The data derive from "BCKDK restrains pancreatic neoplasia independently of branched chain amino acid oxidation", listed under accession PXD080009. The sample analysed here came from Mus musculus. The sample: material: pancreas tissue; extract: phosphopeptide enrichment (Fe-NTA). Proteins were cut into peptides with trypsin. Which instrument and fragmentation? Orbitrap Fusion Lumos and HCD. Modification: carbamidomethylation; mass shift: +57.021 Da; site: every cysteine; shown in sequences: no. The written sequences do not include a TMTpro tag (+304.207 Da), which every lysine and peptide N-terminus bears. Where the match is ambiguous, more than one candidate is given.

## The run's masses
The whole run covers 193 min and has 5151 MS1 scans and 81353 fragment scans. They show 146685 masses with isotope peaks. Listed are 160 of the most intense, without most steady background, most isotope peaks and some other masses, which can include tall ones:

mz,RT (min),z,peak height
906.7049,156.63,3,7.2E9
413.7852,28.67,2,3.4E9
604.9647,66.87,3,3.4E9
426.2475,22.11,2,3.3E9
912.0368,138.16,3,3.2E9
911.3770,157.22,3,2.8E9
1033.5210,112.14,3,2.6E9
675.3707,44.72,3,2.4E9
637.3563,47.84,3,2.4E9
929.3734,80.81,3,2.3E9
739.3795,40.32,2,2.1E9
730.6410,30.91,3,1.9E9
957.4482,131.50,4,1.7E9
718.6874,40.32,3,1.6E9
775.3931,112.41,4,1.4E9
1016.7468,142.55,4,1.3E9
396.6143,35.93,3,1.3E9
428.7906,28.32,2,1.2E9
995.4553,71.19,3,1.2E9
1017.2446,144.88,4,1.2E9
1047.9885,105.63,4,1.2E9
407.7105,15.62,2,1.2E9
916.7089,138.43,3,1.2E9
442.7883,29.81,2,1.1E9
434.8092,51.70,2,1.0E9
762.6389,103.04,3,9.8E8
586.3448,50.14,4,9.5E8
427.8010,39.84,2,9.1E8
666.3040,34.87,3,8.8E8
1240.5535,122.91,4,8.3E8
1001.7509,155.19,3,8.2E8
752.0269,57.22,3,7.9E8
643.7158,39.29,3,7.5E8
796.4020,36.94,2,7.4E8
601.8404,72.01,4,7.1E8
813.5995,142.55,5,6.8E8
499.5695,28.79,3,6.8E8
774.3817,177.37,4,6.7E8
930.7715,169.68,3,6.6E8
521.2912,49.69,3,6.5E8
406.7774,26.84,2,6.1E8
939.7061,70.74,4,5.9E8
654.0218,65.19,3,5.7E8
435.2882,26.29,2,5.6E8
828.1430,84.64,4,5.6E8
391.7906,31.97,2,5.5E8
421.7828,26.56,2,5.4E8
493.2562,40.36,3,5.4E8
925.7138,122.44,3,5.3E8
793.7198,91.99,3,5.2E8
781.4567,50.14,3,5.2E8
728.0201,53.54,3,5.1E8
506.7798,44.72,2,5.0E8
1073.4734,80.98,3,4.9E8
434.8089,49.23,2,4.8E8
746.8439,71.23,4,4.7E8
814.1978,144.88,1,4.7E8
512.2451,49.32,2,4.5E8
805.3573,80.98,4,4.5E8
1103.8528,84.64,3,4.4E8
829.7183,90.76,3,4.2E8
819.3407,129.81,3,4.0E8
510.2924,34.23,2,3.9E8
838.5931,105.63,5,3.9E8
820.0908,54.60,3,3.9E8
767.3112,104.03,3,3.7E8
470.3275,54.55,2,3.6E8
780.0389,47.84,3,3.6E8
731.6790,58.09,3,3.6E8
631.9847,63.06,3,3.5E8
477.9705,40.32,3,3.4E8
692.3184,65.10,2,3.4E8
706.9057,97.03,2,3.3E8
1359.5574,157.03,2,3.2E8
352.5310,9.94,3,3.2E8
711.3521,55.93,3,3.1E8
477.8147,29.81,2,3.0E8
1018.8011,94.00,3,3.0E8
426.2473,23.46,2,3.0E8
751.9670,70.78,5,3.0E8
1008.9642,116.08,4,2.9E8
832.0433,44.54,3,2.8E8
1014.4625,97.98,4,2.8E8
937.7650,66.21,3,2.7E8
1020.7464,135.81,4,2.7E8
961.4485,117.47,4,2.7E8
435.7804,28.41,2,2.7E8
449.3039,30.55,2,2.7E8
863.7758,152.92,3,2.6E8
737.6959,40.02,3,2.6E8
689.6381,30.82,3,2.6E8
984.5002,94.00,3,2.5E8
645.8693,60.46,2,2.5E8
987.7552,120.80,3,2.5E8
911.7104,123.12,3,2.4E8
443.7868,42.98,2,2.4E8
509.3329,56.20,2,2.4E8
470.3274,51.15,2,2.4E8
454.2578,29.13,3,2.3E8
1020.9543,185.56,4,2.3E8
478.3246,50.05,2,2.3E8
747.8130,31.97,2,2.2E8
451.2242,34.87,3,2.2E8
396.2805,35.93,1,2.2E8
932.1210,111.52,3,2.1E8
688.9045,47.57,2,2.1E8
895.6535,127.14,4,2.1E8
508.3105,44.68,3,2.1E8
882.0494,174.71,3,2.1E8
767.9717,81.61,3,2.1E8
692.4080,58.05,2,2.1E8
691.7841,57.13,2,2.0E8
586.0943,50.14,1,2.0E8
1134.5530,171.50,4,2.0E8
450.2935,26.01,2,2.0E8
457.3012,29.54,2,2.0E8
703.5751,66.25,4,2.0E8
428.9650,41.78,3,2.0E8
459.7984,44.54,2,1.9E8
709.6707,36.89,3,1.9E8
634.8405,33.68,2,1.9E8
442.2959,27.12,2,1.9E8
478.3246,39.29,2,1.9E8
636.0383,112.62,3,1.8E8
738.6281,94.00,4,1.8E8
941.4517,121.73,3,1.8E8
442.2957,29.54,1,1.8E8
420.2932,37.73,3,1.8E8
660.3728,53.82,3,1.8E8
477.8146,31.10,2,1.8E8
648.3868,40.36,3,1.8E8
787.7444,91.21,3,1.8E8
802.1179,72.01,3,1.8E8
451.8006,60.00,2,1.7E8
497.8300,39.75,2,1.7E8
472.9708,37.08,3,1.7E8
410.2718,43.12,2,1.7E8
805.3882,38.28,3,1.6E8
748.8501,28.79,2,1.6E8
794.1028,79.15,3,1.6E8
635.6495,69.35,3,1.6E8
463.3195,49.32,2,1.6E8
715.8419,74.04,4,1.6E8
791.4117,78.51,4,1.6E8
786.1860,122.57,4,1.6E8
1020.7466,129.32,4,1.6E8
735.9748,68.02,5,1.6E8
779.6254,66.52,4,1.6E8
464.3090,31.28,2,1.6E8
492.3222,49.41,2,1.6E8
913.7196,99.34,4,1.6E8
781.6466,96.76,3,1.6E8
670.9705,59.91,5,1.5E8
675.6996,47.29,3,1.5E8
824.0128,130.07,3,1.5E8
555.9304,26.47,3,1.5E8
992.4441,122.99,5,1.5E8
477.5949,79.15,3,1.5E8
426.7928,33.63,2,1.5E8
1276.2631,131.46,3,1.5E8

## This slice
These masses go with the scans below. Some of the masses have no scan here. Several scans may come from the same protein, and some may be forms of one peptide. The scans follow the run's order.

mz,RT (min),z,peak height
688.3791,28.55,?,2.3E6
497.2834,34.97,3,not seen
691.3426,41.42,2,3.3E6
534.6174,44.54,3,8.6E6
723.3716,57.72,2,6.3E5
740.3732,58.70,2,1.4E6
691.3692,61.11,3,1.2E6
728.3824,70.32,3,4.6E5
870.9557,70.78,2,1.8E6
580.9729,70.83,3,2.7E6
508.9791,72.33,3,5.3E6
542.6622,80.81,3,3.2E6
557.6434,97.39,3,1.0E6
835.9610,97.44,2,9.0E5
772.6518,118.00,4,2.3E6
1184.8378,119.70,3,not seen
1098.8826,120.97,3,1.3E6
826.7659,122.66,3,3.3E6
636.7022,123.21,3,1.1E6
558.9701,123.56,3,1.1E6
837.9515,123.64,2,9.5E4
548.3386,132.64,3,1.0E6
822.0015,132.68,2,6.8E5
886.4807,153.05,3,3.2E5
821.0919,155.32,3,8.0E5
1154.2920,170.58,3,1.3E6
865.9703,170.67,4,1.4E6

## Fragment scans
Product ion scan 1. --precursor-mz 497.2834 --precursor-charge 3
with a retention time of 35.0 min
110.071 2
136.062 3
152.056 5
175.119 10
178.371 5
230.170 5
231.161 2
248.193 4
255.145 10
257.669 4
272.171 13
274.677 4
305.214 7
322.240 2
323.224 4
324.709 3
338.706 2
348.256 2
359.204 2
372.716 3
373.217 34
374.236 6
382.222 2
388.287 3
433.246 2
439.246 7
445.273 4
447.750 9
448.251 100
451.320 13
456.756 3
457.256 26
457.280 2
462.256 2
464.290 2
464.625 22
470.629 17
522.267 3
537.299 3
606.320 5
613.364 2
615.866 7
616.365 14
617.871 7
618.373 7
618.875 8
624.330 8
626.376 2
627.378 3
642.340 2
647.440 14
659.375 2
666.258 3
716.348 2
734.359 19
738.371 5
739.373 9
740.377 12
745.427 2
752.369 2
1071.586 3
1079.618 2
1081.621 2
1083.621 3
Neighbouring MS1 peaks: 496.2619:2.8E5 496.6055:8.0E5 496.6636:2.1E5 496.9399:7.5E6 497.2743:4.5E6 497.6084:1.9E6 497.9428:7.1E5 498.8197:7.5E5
Identified fragments: y1 at 451.320, y3 at 647.440, b1 2+ at 231.161, b2 2+ at 274.677, b3 2+ at 338.706, b3-NH3 at 659.375, b4-H3PO4 at 745.427, b4-H3PO4 2+ at 373.217, p-H3PO4 3+ at 464.625, intact tag at 305.214
Putative peptide: RSQS[Phospho]PVK, 0.95
Protein: PABIR family member 2 (Pabir2, Q6NZE7)

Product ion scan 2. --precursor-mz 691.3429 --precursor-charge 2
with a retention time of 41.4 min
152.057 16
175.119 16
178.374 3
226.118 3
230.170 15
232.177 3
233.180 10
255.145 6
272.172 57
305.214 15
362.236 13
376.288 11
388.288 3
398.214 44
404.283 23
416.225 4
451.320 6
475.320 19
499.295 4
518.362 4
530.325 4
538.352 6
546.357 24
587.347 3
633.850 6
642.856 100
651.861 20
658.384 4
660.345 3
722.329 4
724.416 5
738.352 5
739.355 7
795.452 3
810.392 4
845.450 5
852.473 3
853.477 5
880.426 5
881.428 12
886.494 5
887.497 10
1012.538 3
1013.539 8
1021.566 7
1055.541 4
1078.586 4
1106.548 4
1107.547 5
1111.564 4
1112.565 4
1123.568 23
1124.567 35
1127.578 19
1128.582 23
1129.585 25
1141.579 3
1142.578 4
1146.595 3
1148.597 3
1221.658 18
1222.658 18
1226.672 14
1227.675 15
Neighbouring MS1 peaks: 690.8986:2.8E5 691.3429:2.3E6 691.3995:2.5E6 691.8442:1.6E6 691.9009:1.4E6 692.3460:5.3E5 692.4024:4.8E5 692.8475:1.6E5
Identified fragments: y1 at 175.119, y2 at 272.172, b1 at 404.283, b2 at 475.320, b3 at 546.357, b6 at 886.494, y2-NH3 at 255.145, y4-H3PO4 at 398.214, y7-H3PO4 at 738.352, y9-H3PO4 at 880.426, b8-H3PO4 at 1012.538, a1 at 376.288, a3 at 518.362, intact tag at 305.214
Putative peptide: VAAPQDGS[Phospho]PR, 0.99
Protein: Steroid receptor RNA activator 1 (Sra1, Q80VJ2)

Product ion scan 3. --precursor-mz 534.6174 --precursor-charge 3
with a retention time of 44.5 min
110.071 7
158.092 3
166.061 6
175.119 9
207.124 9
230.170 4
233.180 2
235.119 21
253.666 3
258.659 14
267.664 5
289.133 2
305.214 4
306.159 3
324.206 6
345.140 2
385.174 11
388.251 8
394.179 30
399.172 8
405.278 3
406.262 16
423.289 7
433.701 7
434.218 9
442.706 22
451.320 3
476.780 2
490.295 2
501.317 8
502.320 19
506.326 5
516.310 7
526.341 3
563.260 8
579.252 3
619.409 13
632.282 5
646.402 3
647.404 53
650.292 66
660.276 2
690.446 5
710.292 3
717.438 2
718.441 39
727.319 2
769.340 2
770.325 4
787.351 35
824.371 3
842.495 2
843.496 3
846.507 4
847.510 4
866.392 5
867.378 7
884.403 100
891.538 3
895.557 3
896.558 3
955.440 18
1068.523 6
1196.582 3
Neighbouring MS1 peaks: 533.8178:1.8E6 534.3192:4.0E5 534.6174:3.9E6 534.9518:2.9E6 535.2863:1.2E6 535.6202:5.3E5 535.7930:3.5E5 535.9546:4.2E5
Identified fragments: y1 at 175.119, y2 at 306.159, y3 at 434.218, y4 at 563.260, y5 at 650.292, y6 at 787.351, y6 2+ at 394.179, y7 at 884.403, y7 2+ at 442.706, y8 at 955.440, y9 at 1068.523, y10 at 1196.582, b1 at 406.262, b3 at 647.404, b4 at 718.441, b6 2+ at 476.780, y1-NH3 at 158.092, y2-NH3 at 289.133, y5-H2O at 632.282, y6-H2O at 769.340, y6-NH3 at 770.325, y6-H2O 2+ at 385.174, y7-H2O at 866.392, y7-NH3 at 867.378, y7-H2O 2+ at 433.701, b2-H2O at 516.310, a2 at 506.326, a3 at 619.409, a4 at 690.446, int. PH-CO at 207.124, int. PH at 235.119, int. SEQ at 345.140, int. PHSEQ at 579.252, int. PHSEQM at 710.292, immonium H at 110.071, intact tag at 305.214
Putative peptide: TQLAPHSEQMR, 0.99
Protein: Apolipoprotein A-I (Apoa1, Q00623)

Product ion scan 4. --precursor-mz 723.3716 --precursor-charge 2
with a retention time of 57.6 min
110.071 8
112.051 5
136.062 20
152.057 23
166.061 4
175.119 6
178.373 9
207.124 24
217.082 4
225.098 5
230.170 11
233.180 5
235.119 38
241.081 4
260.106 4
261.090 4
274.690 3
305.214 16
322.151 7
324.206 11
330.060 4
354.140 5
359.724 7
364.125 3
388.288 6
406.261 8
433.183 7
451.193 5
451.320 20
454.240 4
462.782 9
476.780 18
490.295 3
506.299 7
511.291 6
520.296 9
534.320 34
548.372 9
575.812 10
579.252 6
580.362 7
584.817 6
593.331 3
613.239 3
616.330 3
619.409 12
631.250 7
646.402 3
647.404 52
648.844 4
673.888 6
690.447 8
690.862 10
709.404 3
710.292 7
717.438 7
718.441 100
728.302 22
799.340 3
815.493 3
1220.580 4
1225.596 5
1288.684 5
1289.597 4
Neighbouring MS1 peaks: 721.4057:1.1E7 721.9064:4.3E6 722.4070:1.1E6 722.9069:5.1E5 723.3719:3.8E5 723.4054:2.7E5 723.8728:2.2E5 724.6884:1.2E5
Compared with scan 3, this peptide measures about 156.10 Da lighter. The peaks in common include scan 3's b1, b3, b4 and b6 2+. Shifted by that mass: scan 3's y6 to 631.250 (y5 here), y7 to 728.302 (y6 here), y8 to 799.340 (y7 here).
Identified fragments: y5 at 631.250, y6 at 728.302, y7 at 799.340, b1 at 406.261, b2 at 534.320, b3 at 647.404, b4 at 718.441, b5 at 815.493, b6 2+ at 476.780, b7 2+ at 520.296, b8 2+ at 584.817, b9 2+ at 648.844, y2-H2O at 260.106, y2-NH3 at 261.090, y5-H2O at 613.239, y6-H2O at 710.292, b7-H2O 2+ at 511.291, b8-H2O 2+ at 575.812, a3 at 619.409, a4 at 690.447, int. PH-CO at 207.124, int. SE at 217.082, int. HS at 225.098, int. PH at 235.119, int. PHS at 322.151, int. HSE at 354.140, int. PHSE at 451.193, int. PHSEQ at 579.252, immonium H at 110.071, intact tag at 305.214
Putative peptide: TQLAPHSEQM, 0.99
Protein: Apolipoprotein A-I (Apoa1, Q00623)

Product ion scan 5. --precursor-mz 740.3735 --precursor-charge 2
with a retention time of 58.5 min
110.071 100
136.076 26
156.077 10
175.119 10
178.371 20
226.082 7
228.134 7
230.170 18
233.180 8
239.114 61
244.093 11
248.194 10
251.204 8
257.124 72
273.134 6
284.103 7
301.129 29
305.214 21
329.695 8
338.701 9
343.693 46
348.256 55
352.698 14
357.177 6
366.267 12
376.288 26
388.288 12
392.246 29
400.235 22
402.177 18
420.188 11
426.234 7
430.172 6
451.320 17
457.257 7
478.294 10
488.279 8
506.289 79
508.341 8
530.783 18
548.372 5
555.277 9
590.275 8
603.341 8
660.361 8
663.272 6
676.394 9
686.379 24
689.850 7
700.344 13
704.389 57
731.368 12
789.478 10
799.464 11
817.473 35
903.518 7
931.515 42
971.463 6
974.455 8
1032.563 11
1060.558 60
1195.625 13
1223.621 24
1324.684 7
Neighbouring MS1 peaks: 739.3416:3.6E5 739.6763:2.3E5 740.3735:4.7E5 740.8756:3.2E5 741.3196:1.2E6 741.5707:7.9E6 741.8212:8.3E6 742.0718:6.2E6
Identified fragments: y2 at 257.124, y3 at 420.188, y5 at 663.272, y8 at 974.455, b1 at 392.246, b2 at 506.289, b3 at 603.341, b4 at 704.389, b5 at 817.473, b6 at 931.515, b7 at 1060.558, b8 at 1223.621, y2-H2O at 239.114, y3-H2O at 402.177, b2-H2O at 488.279, b4-H2O at 686.379, b5-H2O at 799.464, a2 at 478.294, a4 at 676.394, a5 at 789.478, a6 at 903.518, a7 at 1032.563, a8 at 1195.625, p-H2O 2+ at 731.368, int. NE-H2O at 226.082, int. LN at 228.134, int. NE at 244.093, int. YH-CO at 273.134, int. YH at 301.129, int. LNE at 357.177, int. NPTL at 426.234, int. EYH at 430.172, int. PTLNE at 555.277, immonium H at 110.071, immonium Y at 136.076, intact tag at 305.214
Putative peptide: SNPTLNEYHT, 0.99
Protein: Apolipoprotein A-I (Apoa1, Q00623)

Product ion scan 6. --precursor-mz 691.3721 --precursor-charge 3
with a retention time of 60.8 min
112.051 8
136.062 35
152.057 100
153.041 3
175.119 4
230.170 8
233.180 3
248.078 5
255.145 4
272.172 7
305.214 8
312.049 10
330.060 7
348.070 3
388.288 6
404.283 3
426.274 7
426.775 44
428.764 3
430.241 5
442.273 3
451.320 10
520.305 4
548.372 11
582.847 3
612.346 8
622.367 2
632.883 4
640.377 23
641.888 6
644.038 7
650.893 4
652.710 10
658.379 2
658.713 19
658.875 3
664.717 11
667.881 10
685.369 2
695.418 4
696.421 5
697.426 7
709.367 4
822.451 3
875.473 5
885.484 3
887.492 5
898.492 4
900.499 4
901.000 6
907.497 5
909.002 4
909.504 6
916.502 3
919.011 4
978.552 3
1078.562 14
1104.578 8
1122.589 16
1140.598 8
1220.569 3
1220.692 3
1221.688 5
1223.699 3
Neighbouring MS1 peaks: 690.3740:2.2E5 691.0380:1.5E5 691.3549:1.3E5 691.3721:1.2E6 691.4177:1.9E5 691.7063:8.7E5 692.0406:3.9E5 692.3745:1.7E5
Identified fragments: y1 at 175.119, y2 at 272.172, y4 at 430.241, y6 at 640.377, y11 at 1220.569, b2 2+ at 426.775, b5 2+ at 582.847, y2-NH3 at 255.145, y6-H2O at 622.367, y11-H3PO4 at 1122.589, b7-H3PO4 2+ at 667.881, p-H3PO4 3+ at 658.713, p-H2O 3+ at 685.369, intact tag at 305.214
Putative peptide: KDPSQTS[Phospho]PLGTPR, 0.90 / KDPSQT[Phospho]SPLGTPR, 0.05
Protein: Pleckstrin homology domain-containing family A member 6 (Plekha6, Q7TQG1)

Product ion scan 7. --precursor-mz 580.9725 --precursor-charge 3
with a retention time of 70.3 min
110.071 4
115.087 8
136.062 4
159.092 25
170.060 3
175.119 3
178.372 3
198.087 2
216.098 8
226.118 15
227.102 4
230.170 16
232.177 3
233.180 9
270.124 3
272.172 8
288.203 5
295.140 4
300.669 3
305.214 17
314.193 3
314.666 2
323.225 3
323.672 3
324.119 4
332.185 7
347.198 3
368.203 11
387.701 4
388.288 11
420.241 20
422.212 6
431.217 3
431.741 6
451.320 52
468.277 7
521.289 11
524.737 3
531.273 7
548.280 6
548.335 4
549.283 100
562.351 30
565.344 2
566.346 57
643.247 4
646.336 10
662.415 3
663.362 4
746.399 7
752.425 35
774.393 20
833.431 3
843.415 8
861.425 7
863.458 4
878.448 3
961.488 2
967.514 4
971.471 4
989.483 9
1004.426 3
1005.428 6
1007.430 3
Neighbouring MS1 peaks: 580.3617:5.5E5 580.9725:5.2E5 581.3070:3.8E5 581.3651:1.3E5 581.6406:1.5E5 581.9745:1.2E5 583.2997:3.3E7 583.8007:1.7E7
Identified fragments: y1 at 451.320, y2 at 566.346, y3 at 752.425, y5 at 967.514, b1 at 420.241, b2 at 549.283, b3 at 646.336, b4 at 774.393, b5 at 861.425, b6 at 989.483, y2-H2O at 548.335, y3-NH3 2+ at 368.203, y4-NH3 at 863.458, y4-H2O 2+ at 431.741, b2-H2O at 531.273, b5-H2O at 843.415, b6-H2O at 971.471, a2 at 521.289, a4 at 746.399, a5 at 833.431, a6 at 961.488, int. QS-H2O at 198.087, int. QS at 216.098, int. PQ at 226.118, int. EP at 227.102, immonium W at 159.092, intact tag at 305.214
Putative peptide: DEPQSQWDK, 0.99
Protein: Apolipoprotein A-I (Apoa1, Q00623)

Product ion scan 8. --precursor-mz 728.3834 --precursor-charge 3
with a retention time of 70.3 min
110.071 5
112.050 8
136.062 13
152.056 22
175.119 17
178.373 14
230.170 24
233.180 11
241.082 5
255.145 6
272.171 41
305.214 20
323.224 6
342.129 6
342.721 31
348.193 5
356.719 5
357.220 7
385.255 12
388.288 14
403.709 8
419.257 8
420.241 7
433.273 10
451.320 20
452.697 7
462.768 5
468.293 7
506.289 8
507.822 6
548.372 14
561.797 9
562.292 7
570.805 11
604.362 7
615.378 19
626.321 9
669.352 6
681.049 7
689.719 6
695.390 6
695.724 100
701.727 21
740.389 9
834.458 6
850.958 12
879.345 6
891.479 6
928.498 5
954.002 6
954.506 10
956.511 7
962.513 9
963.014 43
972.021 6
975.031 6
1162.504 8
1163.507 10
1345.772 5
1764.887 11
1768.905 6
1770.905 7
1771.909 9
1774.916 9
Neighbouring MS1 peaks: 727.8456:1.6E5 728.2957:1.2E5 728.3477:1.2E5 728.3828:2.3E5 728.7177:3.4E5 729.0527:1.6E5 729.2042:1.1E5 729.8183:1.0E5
Identified fragments: y1 at 175.119, y2 at 272.171, y3 at 385.255, y12 at 1764.887, b1 at 419.257, b2 at 506.289, b3 at 669.352, b4 at 740.389, y2-NH3 at 255.145, y4-H3PO4 at 468.293, y6-H3PO4 2+ at 507.822, y9-H3PO4 at 1345.772, b10-H3PO4 2+ at 850.958, p-H3PO4 3+ at 695.724, intact tag at 305.214
Putative peptide: NSYATTENKT[Phospho]LPR, 0.98
Protein: BAR/IMD domain-containing adapter protein 2 (Baiap2, Q8BKX1)

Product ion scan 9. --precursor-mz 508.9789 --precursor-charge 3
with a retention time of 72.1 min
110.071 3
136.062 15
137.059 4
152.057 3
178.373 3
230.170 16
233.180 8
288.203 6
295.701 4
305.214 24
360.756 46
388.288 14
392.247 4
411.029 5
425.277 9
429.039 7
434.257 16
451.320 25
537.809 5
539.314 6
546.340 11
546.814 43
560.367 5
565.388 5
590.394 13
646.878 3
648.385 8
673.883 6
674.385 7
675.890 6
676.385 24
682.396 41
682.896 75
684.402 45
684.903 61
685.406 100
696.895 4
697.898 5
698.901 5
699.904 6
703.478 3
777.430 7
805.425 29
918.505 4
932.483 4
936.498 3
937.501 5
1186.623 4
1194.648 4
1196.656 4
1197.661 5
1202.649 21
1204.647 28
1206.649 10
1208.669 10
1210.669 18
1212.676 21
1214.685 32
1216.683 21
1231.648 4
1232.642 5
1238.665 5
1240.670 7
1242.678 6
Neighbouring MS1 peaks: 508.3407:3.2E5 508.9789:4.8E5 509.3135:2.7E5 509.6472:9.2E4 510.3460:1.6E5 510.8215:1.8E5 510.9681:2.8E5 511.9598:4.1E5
Identified fragments: y1 at 451.320, y3 2+ at 360.756, y4 2+ at 425.277, y6 2+ at 546.340, b1 at 434.257, b3 at 676.385, b4 at 805.425, b5 at 918.505, b6 2+ at 537.809, y2-NH3 at 590.394, y2-NH3 2+ at 295.701, y3-NH3 at 703.478, a3 at 648.385, a4 at 777.430, intact tag at 305.214
Putative peptide: ELEEIRK, 0.90
Protein: Ubiquitin-conjugating enzyme E2 L3 (Ube2l3, P68037) (or a close relative)

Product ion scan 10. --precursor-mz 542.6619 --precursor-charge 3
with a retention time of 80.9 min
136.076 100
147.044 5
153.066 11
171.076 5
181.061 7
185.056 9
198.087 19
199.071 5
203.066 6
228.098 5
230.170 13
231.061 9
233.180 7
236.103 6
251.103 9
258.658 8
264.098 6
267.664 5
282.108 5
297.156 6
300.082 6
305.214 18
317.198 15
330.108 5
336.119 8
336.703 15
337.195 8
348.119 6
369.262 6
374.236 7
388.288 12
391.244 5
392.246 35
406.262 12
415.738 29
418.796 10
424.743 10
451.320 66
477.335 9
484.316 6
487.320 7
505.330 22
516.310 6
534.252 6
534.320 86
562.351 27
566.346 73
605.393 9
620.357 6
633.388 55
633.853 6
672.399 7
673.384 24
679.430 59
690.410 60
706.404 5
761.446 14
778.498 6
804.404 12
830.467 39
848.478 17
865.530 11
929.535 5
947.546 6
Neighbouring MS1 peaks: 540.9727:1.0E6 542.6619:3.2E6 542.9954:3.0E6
Identified fragments: y1 at 451.320, y2 at 566.346, y3 at 679.430, y4 at 778.498, y5 at 865.530, b1 at 406.262, b2 at 534.320, b3 at 633.388, b4 at 761.446, b5 at 848.478, b6 at 947.546, b2-H2O at 516.310, b5-H2O at 830.467, b6-H2O at 929.535, a3 at 605.393, intact tag at 305.214
Putative peptide: TQVQSVIDK, 0.99
Protein: Apolipoprotein A-I (Apoa1, Q00623)

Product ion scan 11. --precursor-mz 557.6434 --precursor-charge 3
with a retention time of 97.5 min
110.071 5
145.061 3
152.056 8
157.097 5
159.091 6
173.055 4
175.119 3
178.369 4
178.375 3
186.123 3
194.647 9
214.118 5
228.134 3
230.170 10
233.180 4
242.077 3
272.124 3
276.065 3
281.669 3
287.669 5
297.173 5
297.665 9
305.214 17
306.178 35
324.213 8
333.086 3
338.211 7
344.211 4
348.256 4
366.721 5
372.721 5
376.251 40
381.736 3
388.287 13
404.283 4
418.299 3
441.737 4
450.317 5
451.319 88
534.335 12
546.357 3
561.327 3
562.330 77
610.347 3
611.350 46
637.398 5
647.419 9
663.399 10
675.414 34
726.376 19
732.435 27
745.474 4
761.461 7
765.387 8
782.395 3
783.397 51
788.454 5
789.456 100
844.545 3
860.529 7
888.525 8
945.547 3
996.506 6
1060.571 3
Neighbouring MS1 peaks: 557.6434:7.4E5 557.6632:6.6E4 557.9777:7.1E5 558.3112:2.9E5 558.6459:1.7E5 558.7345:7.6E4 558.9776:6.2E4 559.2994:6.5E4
Identified fragments: y1 at 451.319, y2 at 611.350, y2 2+ at 306.178, y3 at 726.376, y4 at 783.397, y5 2+ at 441.737, y7 at 996.506, b1 at 376.251, b2 at 562.330, b3 at 675.414, b4 at 732.435, b5 at 789.456, b6 at 888.525, b7 at 945.547, b8 at 1060.571, y2-NH3 2+ at 297.665, y4-H2O at 765.387, a1 at 348.256, a2 at 534.335, a3 at 647.419, a5 at 761.461, a6 at 860.529, int. GD-CO at 145.061, int. GV at 157.097, int. GD at 173.055, int. GGV at 214.118, int. IGG at 228.134, int. VGD at 272.124, int. DC at 276.065, int. GDC at 333.086, immonium W at 159.091, intact tag at 305.214
Putative peptide: AWIGGVGDCK, 0.99
Protein: Branched-chain-amino-acid aminotransferase, mitochondrial (Bcat2, O35855)

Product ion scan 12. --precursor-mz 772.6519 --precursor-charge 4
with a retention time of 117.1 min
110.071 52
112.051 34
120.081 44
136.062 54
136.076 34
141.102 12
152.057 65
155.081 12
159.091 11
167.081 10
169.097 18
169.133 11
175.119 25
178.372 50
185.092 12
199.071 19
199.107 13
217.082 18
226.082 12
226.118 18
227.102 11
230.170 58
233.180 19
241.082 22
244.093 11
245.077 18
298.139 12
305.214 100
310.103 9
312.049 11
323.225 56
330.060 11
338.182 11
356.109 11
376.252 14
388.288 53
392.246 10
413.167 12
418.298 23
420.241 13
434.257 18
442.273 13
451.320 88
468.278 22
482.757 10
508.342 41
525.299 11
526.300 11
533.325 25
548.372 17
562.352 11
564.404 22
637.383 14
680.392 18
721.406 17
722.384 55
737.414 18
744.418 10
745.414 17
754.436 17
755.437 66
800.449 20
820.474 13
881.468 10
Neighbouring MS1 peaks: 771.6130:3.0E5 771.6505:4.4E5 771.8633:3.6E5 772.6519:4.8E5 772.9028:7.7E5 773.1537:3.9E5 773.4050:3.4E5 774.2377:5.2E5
Identified fragments: y1 at 451.320, y2 at 508.342, y3 at 637.383, y4 at 800.449, b1 at 434.257, b2 at 533.325, b3 at 680.392, b4 at 737.414, b6 at 881.468, immonium H at 110.071, immonium F at 120.081, immonium Y at 136.076, intact tag at 305.214
Putative peptide: EVFGSGTACQVCPVHQILYEGK, 0.90
Protein: Branched-chain-amino-acid aminotransferase, mitochondrial (Bcat2, O35855)

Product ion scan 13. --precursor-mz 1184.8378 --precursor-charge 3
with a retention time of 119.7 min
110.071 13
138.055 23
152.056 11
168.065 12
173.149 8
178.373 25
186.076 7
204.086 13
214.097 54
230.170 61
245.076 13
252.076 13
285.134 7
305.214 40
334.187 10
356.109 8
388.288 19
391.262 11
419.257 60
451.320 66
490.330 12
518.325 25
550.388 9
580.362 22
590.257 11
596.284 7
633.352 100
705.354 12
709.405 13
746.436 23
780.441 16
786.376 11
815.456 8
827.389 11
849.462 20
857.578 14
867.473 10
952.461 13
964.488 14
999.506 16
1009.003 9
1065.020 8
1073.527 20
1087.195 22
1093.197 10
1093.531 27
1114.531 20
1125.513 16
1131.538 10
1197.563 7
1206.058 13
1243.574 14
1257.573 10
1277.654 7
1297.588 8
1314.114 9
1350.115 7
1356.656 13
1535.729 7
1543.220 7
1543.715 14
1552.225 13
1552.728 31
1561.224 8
Identified fragments: no assignments
Putative peptide: unknown

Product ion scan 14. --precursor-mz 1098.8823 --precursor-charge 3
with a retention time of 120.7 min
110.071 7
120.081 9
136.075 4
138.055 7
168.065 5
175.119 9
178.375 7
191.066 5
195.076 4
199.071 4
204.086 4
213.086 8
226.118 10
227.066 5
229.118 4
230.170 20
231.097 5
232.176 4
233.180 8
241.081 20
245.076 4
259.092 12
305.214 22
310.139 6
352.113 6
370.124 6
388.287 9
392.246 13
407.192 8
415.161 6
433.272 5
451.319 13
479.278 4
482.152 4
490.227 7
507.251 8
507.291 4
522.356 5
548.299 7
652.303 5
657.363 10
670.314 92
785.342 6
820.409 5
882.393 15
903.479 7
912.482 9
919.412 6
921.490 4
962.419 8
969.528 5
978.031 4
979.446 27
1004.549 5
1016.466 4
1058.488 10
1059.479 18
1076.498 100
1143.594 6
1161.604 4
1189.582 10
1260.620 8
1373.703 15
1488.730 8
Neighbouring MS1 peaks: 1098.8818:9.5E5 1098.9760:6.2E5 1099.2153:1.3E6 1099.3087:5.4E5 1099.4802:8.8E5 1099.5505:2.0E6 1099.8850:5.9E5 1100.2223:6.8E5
Identified fragments: y1 at 175.119, y5 at 507.251, y6 at 670.314, y7 at 785.342, y8 at 882.393, y9 at 979.446, y9 2+ at 490.227, y10 at 1076.498, y11 at 1189.582, y12 at 1260.620, y13 at 1373.703, y14 at 1488.730, b1 at 392.246, b2 at 479.278, y6-H2O at 652.303, y9-NH3 at 962.419, y10-H2O at 1058.488, y10-NH3 at 1059.479, b3-H3PO4 at 548.299, b6-H3PO4 at 820.409, b9-H3PO4 at 1161.604, b12-H3PO4 2+ at 912.482, b14-H3PO4 2+ at 1004.549, int. PD at 213.086, int. LD at 229.118, int. PPD at 310.139, int. PPPD at 407.192, immonium Y at 136.075, intact tag at 305.214
Putative peptide: SSS[Phospho]TGNLLDKDDLALPPPDYGTSSR, 0.75 / SSST[Phospho]GNLLDKDDLALPPPDYGTSSR, 0.15
Protein: BAR/IMD domain-containing adapter protein 2 (Baiap2, Q8BKX1)

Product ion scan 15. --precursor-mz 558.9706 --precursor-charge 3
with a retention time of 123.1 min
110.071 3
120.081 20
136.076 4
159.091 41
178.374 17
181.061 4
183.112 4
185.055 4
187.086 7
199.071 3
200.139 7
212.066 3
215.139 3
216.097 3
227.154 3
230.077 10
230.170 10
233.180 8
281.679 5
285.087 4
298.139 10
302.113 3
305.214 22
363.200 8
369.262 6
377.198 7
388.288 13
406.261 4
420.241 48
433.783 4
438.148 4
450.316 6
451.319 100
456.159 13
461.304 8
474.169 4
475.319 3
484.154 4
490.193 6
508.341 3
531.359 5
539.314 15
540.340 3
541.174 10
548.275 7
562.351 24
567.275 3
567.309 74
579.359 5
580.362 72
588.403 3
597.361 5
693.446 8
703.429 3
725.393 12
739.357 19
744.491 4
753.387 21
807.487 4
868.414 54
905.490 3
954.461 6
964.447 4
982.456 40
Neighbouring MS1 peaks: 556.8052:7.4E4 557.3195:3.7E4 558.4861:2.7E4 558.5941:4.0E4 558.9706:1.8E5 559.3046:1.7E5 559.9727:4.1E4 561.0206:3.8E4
Identified fragments: y1 at 451.319, y2 at 580.362, y3 at 693.446, y4 at 807.487, b1 at 420.241, b2 at 567.309, b3 at 753.387, b4 at 868.414, b5 at 982.456, y2-H2O at 562.351, y2-H2O 2+ at 281.679, y5-NH3 at 905.490, b5-H2O at 964.447, a2 at 539.314, a3 at 725.393, a5 at 954.461, int. DN at 230.077, int. WD at 302.113, immonium F at 120.081, immonium W at 159.091, intact tag at 305.214
Putative peptide: DFWDNLEK, 0.99
Protein: Apolipoprotein A-I (Apoa1, Q00623)

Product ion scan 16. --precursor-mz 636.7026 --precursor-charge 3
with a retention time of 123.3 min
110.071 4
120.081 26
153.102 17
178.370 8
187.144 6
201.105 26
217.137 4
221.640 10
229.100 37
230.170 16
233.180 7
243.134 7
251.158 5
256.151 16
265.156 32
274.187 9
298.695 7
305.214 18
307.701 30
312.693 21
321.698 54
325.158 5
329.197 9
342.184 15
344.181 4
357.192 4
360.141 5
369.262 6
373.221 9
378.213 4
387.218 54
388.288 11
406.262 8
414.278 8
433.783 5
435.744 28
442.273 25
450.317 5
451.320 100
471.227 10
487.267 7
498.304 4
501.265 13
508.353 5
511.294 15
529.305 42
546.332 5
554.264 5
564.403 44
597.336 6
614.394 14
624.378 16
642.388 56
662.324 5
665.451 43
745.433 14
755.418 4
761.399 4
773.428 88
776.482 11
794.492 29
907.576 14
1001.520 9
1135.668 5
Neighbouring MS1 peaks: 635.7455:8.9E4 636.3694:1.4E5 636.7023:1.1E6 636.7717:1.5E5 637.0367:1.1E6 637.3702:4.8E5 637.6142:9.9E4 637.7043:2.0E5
Identified fragments: y1 at 451.320, y2 at 564.403, y3 at 665.451, y4 at 794.492, y5 at 907.576, y7 at 1135.668, b1 at 442.273, b1 2+ at 221.640, b2 at 529.305, b2 2+ at 265.156, b3 at 642.388, b3 2+ at 321.698, b4 at 773.428, b4 2+ at 387.218, b5 2+ at 435.744, b6 at 1001.520, b6 2+ at 501.265, y4-H2O at 776.482, b2-H2O at 511.294, b2-H2O 2+ at 256.151, b3-H2O at 624.378, b3-H2O 2+ at 312.693, b4-H2O at 755.418, b4-H2O 2+ at 378.213, a1 at 414.278, a3 at 614.394, a4 at 745.433, int. MP-CO at 201.105, int. MP at 229.100, int. LE at 243.134, int. LMP at 342.184, int. LET at 344.181, int. MPM at 360.141, int. PMLE at 471.227, immonium H at 110.071, intact tag at 305.214
Putative peptide: HSLMPMLETLK, 0.99
Protein: Apolipoprotein A-I (Apoa1, Q00623)

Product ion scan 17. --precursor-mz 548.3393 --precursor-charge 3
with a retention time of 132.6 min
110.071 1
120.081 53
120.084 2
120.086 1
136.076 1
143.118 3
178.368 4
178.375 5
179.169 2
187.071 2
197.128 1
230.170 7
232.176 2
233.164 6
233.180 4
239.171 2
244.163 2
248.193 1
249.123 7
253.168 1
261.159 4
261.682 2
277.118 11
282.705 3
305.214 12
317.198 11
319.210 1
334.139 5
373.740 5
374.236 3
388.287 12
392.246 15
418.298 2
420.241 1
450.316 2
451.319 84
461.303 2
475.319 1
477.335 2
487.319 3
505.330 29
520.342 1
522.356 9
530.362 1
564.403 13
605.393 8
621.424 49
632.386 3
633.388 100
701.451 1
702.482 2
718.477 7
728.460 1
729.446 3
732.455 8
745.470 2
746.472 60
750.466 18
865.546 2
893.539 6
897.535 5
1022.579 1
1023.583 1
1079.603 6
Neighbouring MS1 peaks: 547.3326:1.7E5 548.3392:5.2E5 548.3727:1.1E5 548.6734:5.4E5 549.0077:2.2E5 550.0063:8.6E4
Identified fragments: y1 at 451.319, y2 at 564.403, y2 2+ at 282.705, y3 at 621.424, y4 at 750.466, y5 at 897.535, b1 at 392.246, b2 at 505.330, b3 at 633.388, b4 at 746.472, b5 at 893.539, b6 at 1022.579, b7 at 1079.603, y4-H2O at 732.455, b2-H2O at 487.319, b4-H2O at 728.460, b4-NH3 at 729.446, a2 at 477.335, a3 at 605.393, a4 at 718.477, a5 at 865.546, int. EG at 187.071, int. LF-CO at 233.164, int. FE-CO at 249.123, int. LF at 261.159, int. FE at 277.118, int. FEG at 334.139, immonium F at 120.081, intact tag at 305.214, b6 isotope at 1023.583
Putative peptide: SLQLFEGLK, 0.99
Protein: Branched-chain-amino-acid aminotransferase, mitochondrial (Bcat2, O35855)

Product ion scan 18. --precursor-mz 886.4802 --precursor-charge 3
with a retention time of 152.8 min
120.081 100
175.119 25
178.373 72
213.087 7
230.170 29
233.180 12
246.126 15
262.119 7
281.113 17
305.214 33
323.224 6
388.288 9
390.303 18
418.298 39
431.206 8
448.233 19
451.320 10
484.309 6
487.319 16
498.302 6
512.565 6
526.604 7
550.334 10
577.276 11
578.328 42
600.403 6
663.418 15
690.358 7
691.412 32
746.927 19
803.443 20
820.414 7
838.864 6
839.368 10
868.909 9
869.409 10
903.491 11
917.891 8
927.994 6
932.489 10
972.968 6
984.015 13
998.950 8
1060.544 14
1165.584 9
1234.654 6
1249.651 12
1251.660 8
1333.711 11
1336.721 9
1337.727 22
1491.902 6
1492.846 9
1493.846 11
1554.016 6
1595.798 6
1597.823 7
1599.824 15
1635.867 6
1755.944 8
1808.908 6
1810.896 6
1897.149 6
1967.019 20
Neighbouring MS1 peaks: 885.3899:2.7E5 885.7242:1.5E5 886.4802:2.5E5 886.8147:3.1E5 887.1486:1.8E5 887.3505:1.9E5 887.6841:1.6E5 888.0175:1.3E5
Identified fragments: y1 at 175.119, y3 at 448.233, y4 at 577.276, y5 at 690.358, y6 at 803.443, y7 at 932.489, y8 at 1060.544, y9 at 1492.846, y9 2+ at 746.927, y13 at 1967.019, y13 2+ at 984.015, b1 at 418.298, b2 at 578.328, b3 at 691.412, b5 at 903.491, b7 at 1165.584, b10 2+ at 927.994, y3-NH3 at 431.206, a1 at 390.303, a2 at 550.334, a3 at 663.418, int. PD at 213.087, immonium F at 120.081, intact tag at 305.214, y9 isotope at 1493.846
Putative peptide: LCLPDFDKQELLECIR, 0.99
Protein: Branched-chain-amino-acid aminotransferase, mitochondrial (Bcat2, O35855)

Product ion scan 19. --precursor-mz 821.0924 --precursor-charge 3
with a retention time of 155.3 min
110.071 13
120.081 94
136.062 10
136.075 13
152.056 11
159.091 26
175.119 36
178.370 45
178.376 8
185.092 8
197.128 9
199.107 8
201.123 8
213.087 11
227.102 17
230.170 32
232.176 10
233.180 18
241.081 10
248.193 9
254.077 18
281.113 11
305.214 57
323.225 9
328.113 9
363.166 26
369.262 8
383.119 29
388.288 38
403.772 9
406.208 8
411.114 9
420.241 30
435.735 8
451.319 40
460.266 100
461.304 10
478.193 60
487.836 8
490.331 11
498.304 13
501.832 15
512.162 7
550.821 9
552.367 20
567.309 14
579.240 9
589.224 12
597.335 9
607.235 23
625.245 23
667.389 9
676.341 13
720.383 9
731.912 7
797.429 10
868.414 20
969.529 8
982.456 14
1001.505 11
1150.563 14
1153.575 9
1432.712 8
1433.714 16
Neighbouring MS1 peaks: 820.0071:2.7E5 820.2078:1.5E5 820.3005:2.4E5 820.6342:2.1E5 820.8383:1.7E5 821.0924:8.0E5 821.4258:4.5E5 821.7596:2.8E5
Relative to scan 15, this peptide measures about 786.37 Da heavier. Recurring here: scan 15's b1, b2, b4 and b5.
Identified fragments: y1 at 175.119, y3 at 460.266, y5 at 676.341, y10 2+ at 797.429, b1 at 420.241, b2 at 567.309, b4 at 868.414, b5 at 982.456, b11 2+ at 1001.505, immonium F at 120.081, immonium W at 159.091, intact tag at 305.214
Putative peptide: DFWDNLEKETDWVR, 0.99
Protein: Apolipoprotein A-I (Apoa1, Q00623)

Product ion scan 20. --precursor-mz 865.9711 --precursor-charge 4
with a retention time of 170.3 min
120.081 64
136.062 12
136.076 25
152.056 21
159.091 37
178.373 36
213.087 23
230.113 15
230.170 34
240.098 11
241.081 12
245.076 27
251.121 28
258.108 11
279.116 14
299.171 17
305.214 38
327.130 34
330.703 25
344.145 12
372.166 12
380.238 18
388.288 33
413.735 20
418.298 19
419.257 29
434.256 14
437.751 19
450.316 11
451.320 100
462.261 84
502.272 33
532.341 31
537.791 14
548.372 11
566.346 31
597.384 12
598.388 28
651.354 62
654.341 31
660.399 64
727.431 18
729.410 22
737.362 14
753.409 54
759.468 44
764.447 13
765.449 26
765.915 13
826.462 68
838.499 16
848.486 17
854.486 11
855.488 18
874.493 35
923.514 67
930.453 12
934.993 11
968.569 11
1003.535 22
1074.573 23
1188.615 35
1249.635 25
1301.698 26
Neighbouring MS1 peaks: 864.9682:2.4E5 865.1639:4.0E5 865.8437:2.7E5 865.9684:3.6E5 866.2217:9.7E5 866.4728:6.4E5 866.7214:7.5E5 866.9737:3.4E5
Identified fragments: y1 at 451.320, y2 at 566.346, y3 at 729.410, y4 at 826.462, y4 2+ at 413.735, y5 at 923.514, y5 2+ at 462.261, y8 at 1249.635, b1 at 419.257, b2 at 532.341, b3 at 660.399, b4 at 759.468, b5 at 874.493, b6 at 1003.535, b7 at 1074.573, b8 at 1188.615, b9 at 1301.698, int. PD at 213.087, int. DE at 245.076, int. ANL at 299.171, int. PDN at 327.130, int. VDE at 344.145, int. WQG at 372.166, immonium Y at 136.076, immonium W at 159.091, intact tag at 305.214
Putative peptide: NIQVDEANLLTWQGLIVPDNPPYDK, 0.99
Protein: Ubiquitin-conjugating enzyme E2 L3 (Ube2l3, P68037)

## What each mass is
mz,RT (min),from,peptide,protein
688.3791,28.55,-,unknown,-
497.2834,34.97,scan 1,RSQS[Phospho]PVK,Pabir2
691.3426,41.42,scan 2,VAAPQDGS[Phospho]PR,Sra1
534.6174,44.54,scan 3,TQLAPHSEQMR,Apoa1
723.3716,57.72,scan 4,TQLAPHSEQM,Apoa1
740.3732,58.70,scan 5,SNPTLNEYHT,Apoa1
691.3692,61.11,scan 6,KDPSQTS[Phospho]PLGTPR (site uncertain),Plekha6
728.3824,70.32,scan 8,NSYATTENKT[Phospho]LPR,Baiap2
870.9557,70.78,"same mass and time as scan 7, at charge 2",DEPQSQWDK,Apoa1
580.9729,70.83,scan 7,DEPQSQWDK,Apoa1
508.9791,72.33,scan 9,ELEEIRK,Ube2l3 (or a close relative)
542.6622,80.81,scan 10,TQVQSVIDK,Apoa1
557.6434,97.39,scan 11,AWIGGVGDCK,Bcat2
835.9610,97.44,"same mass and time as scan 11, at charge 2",AWIGGVGDCK,Bcat2
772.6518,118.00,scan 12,EVFGSGTACQVCPVHQILYEGK,Bcat2
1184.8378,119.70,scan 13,unknown,-
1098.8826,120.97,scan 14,SSS[Phospho]TGNLLDKDDLALPPPDYGTSSR (site uncertain),Baiap2
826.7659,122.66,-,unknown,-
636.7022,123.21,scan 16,HSLMPMLETLK,Apoa1
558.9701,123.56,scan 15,DFWDNLEK,Apoa1
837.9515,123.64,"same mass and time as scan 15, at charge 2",DFWDNLEK,Apoa1
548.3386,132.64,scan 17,SLQLFEGLK,Bcat2
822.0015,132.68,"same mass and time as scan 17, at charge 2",SLQLFEGLK,Bcat2
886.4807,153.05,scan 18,LCLPDFDKQELLECIR,Bcat2
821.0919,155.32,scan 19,DFWDNLEKETDWVR,Apoa1
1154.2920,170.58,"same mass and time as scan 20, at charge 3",NIQVDEANLLTWQGLIVPDNPPYDK,Ube2l3
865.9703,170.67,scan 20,NIQVDEANLLTWQGLIVPDNPPYDK,Ube2l3

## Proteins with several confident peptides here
- Scans 3, 4, 5, 7, 10, 15, 16 and 19: 8 peptides of Apolipoprotein A-I (Apoa1, Q00623). These scans cover residues 25-33, 93-106, 184-194, 206-215 and 237-256 of its 264 residues.
- Scans 8 and 14: 2 peptides of BAR/IMD domain-containing adapter protein 2 (Baiap2, Q8BKX1). These scans cover residues 352-364 and 453-477 of its 535 residues.
- Scans 9 and 20: 2 peptides of Ubiquitin-conjugating enzyme E2 L3 (Ube2l3, P68037). These scans cover residues 10-16 and 24-48 of its 154 residues. 1 of the peptides could also come from a close relative.
- Scans 11, 12, 17 and 18: 4 peptides of Branched-chain-amino-acid aminotransferase, mitochondrial (Bcat2, O35855). These scans cover residues 99-107, 135-150, 221-230 and 335-356 of its 393 residues.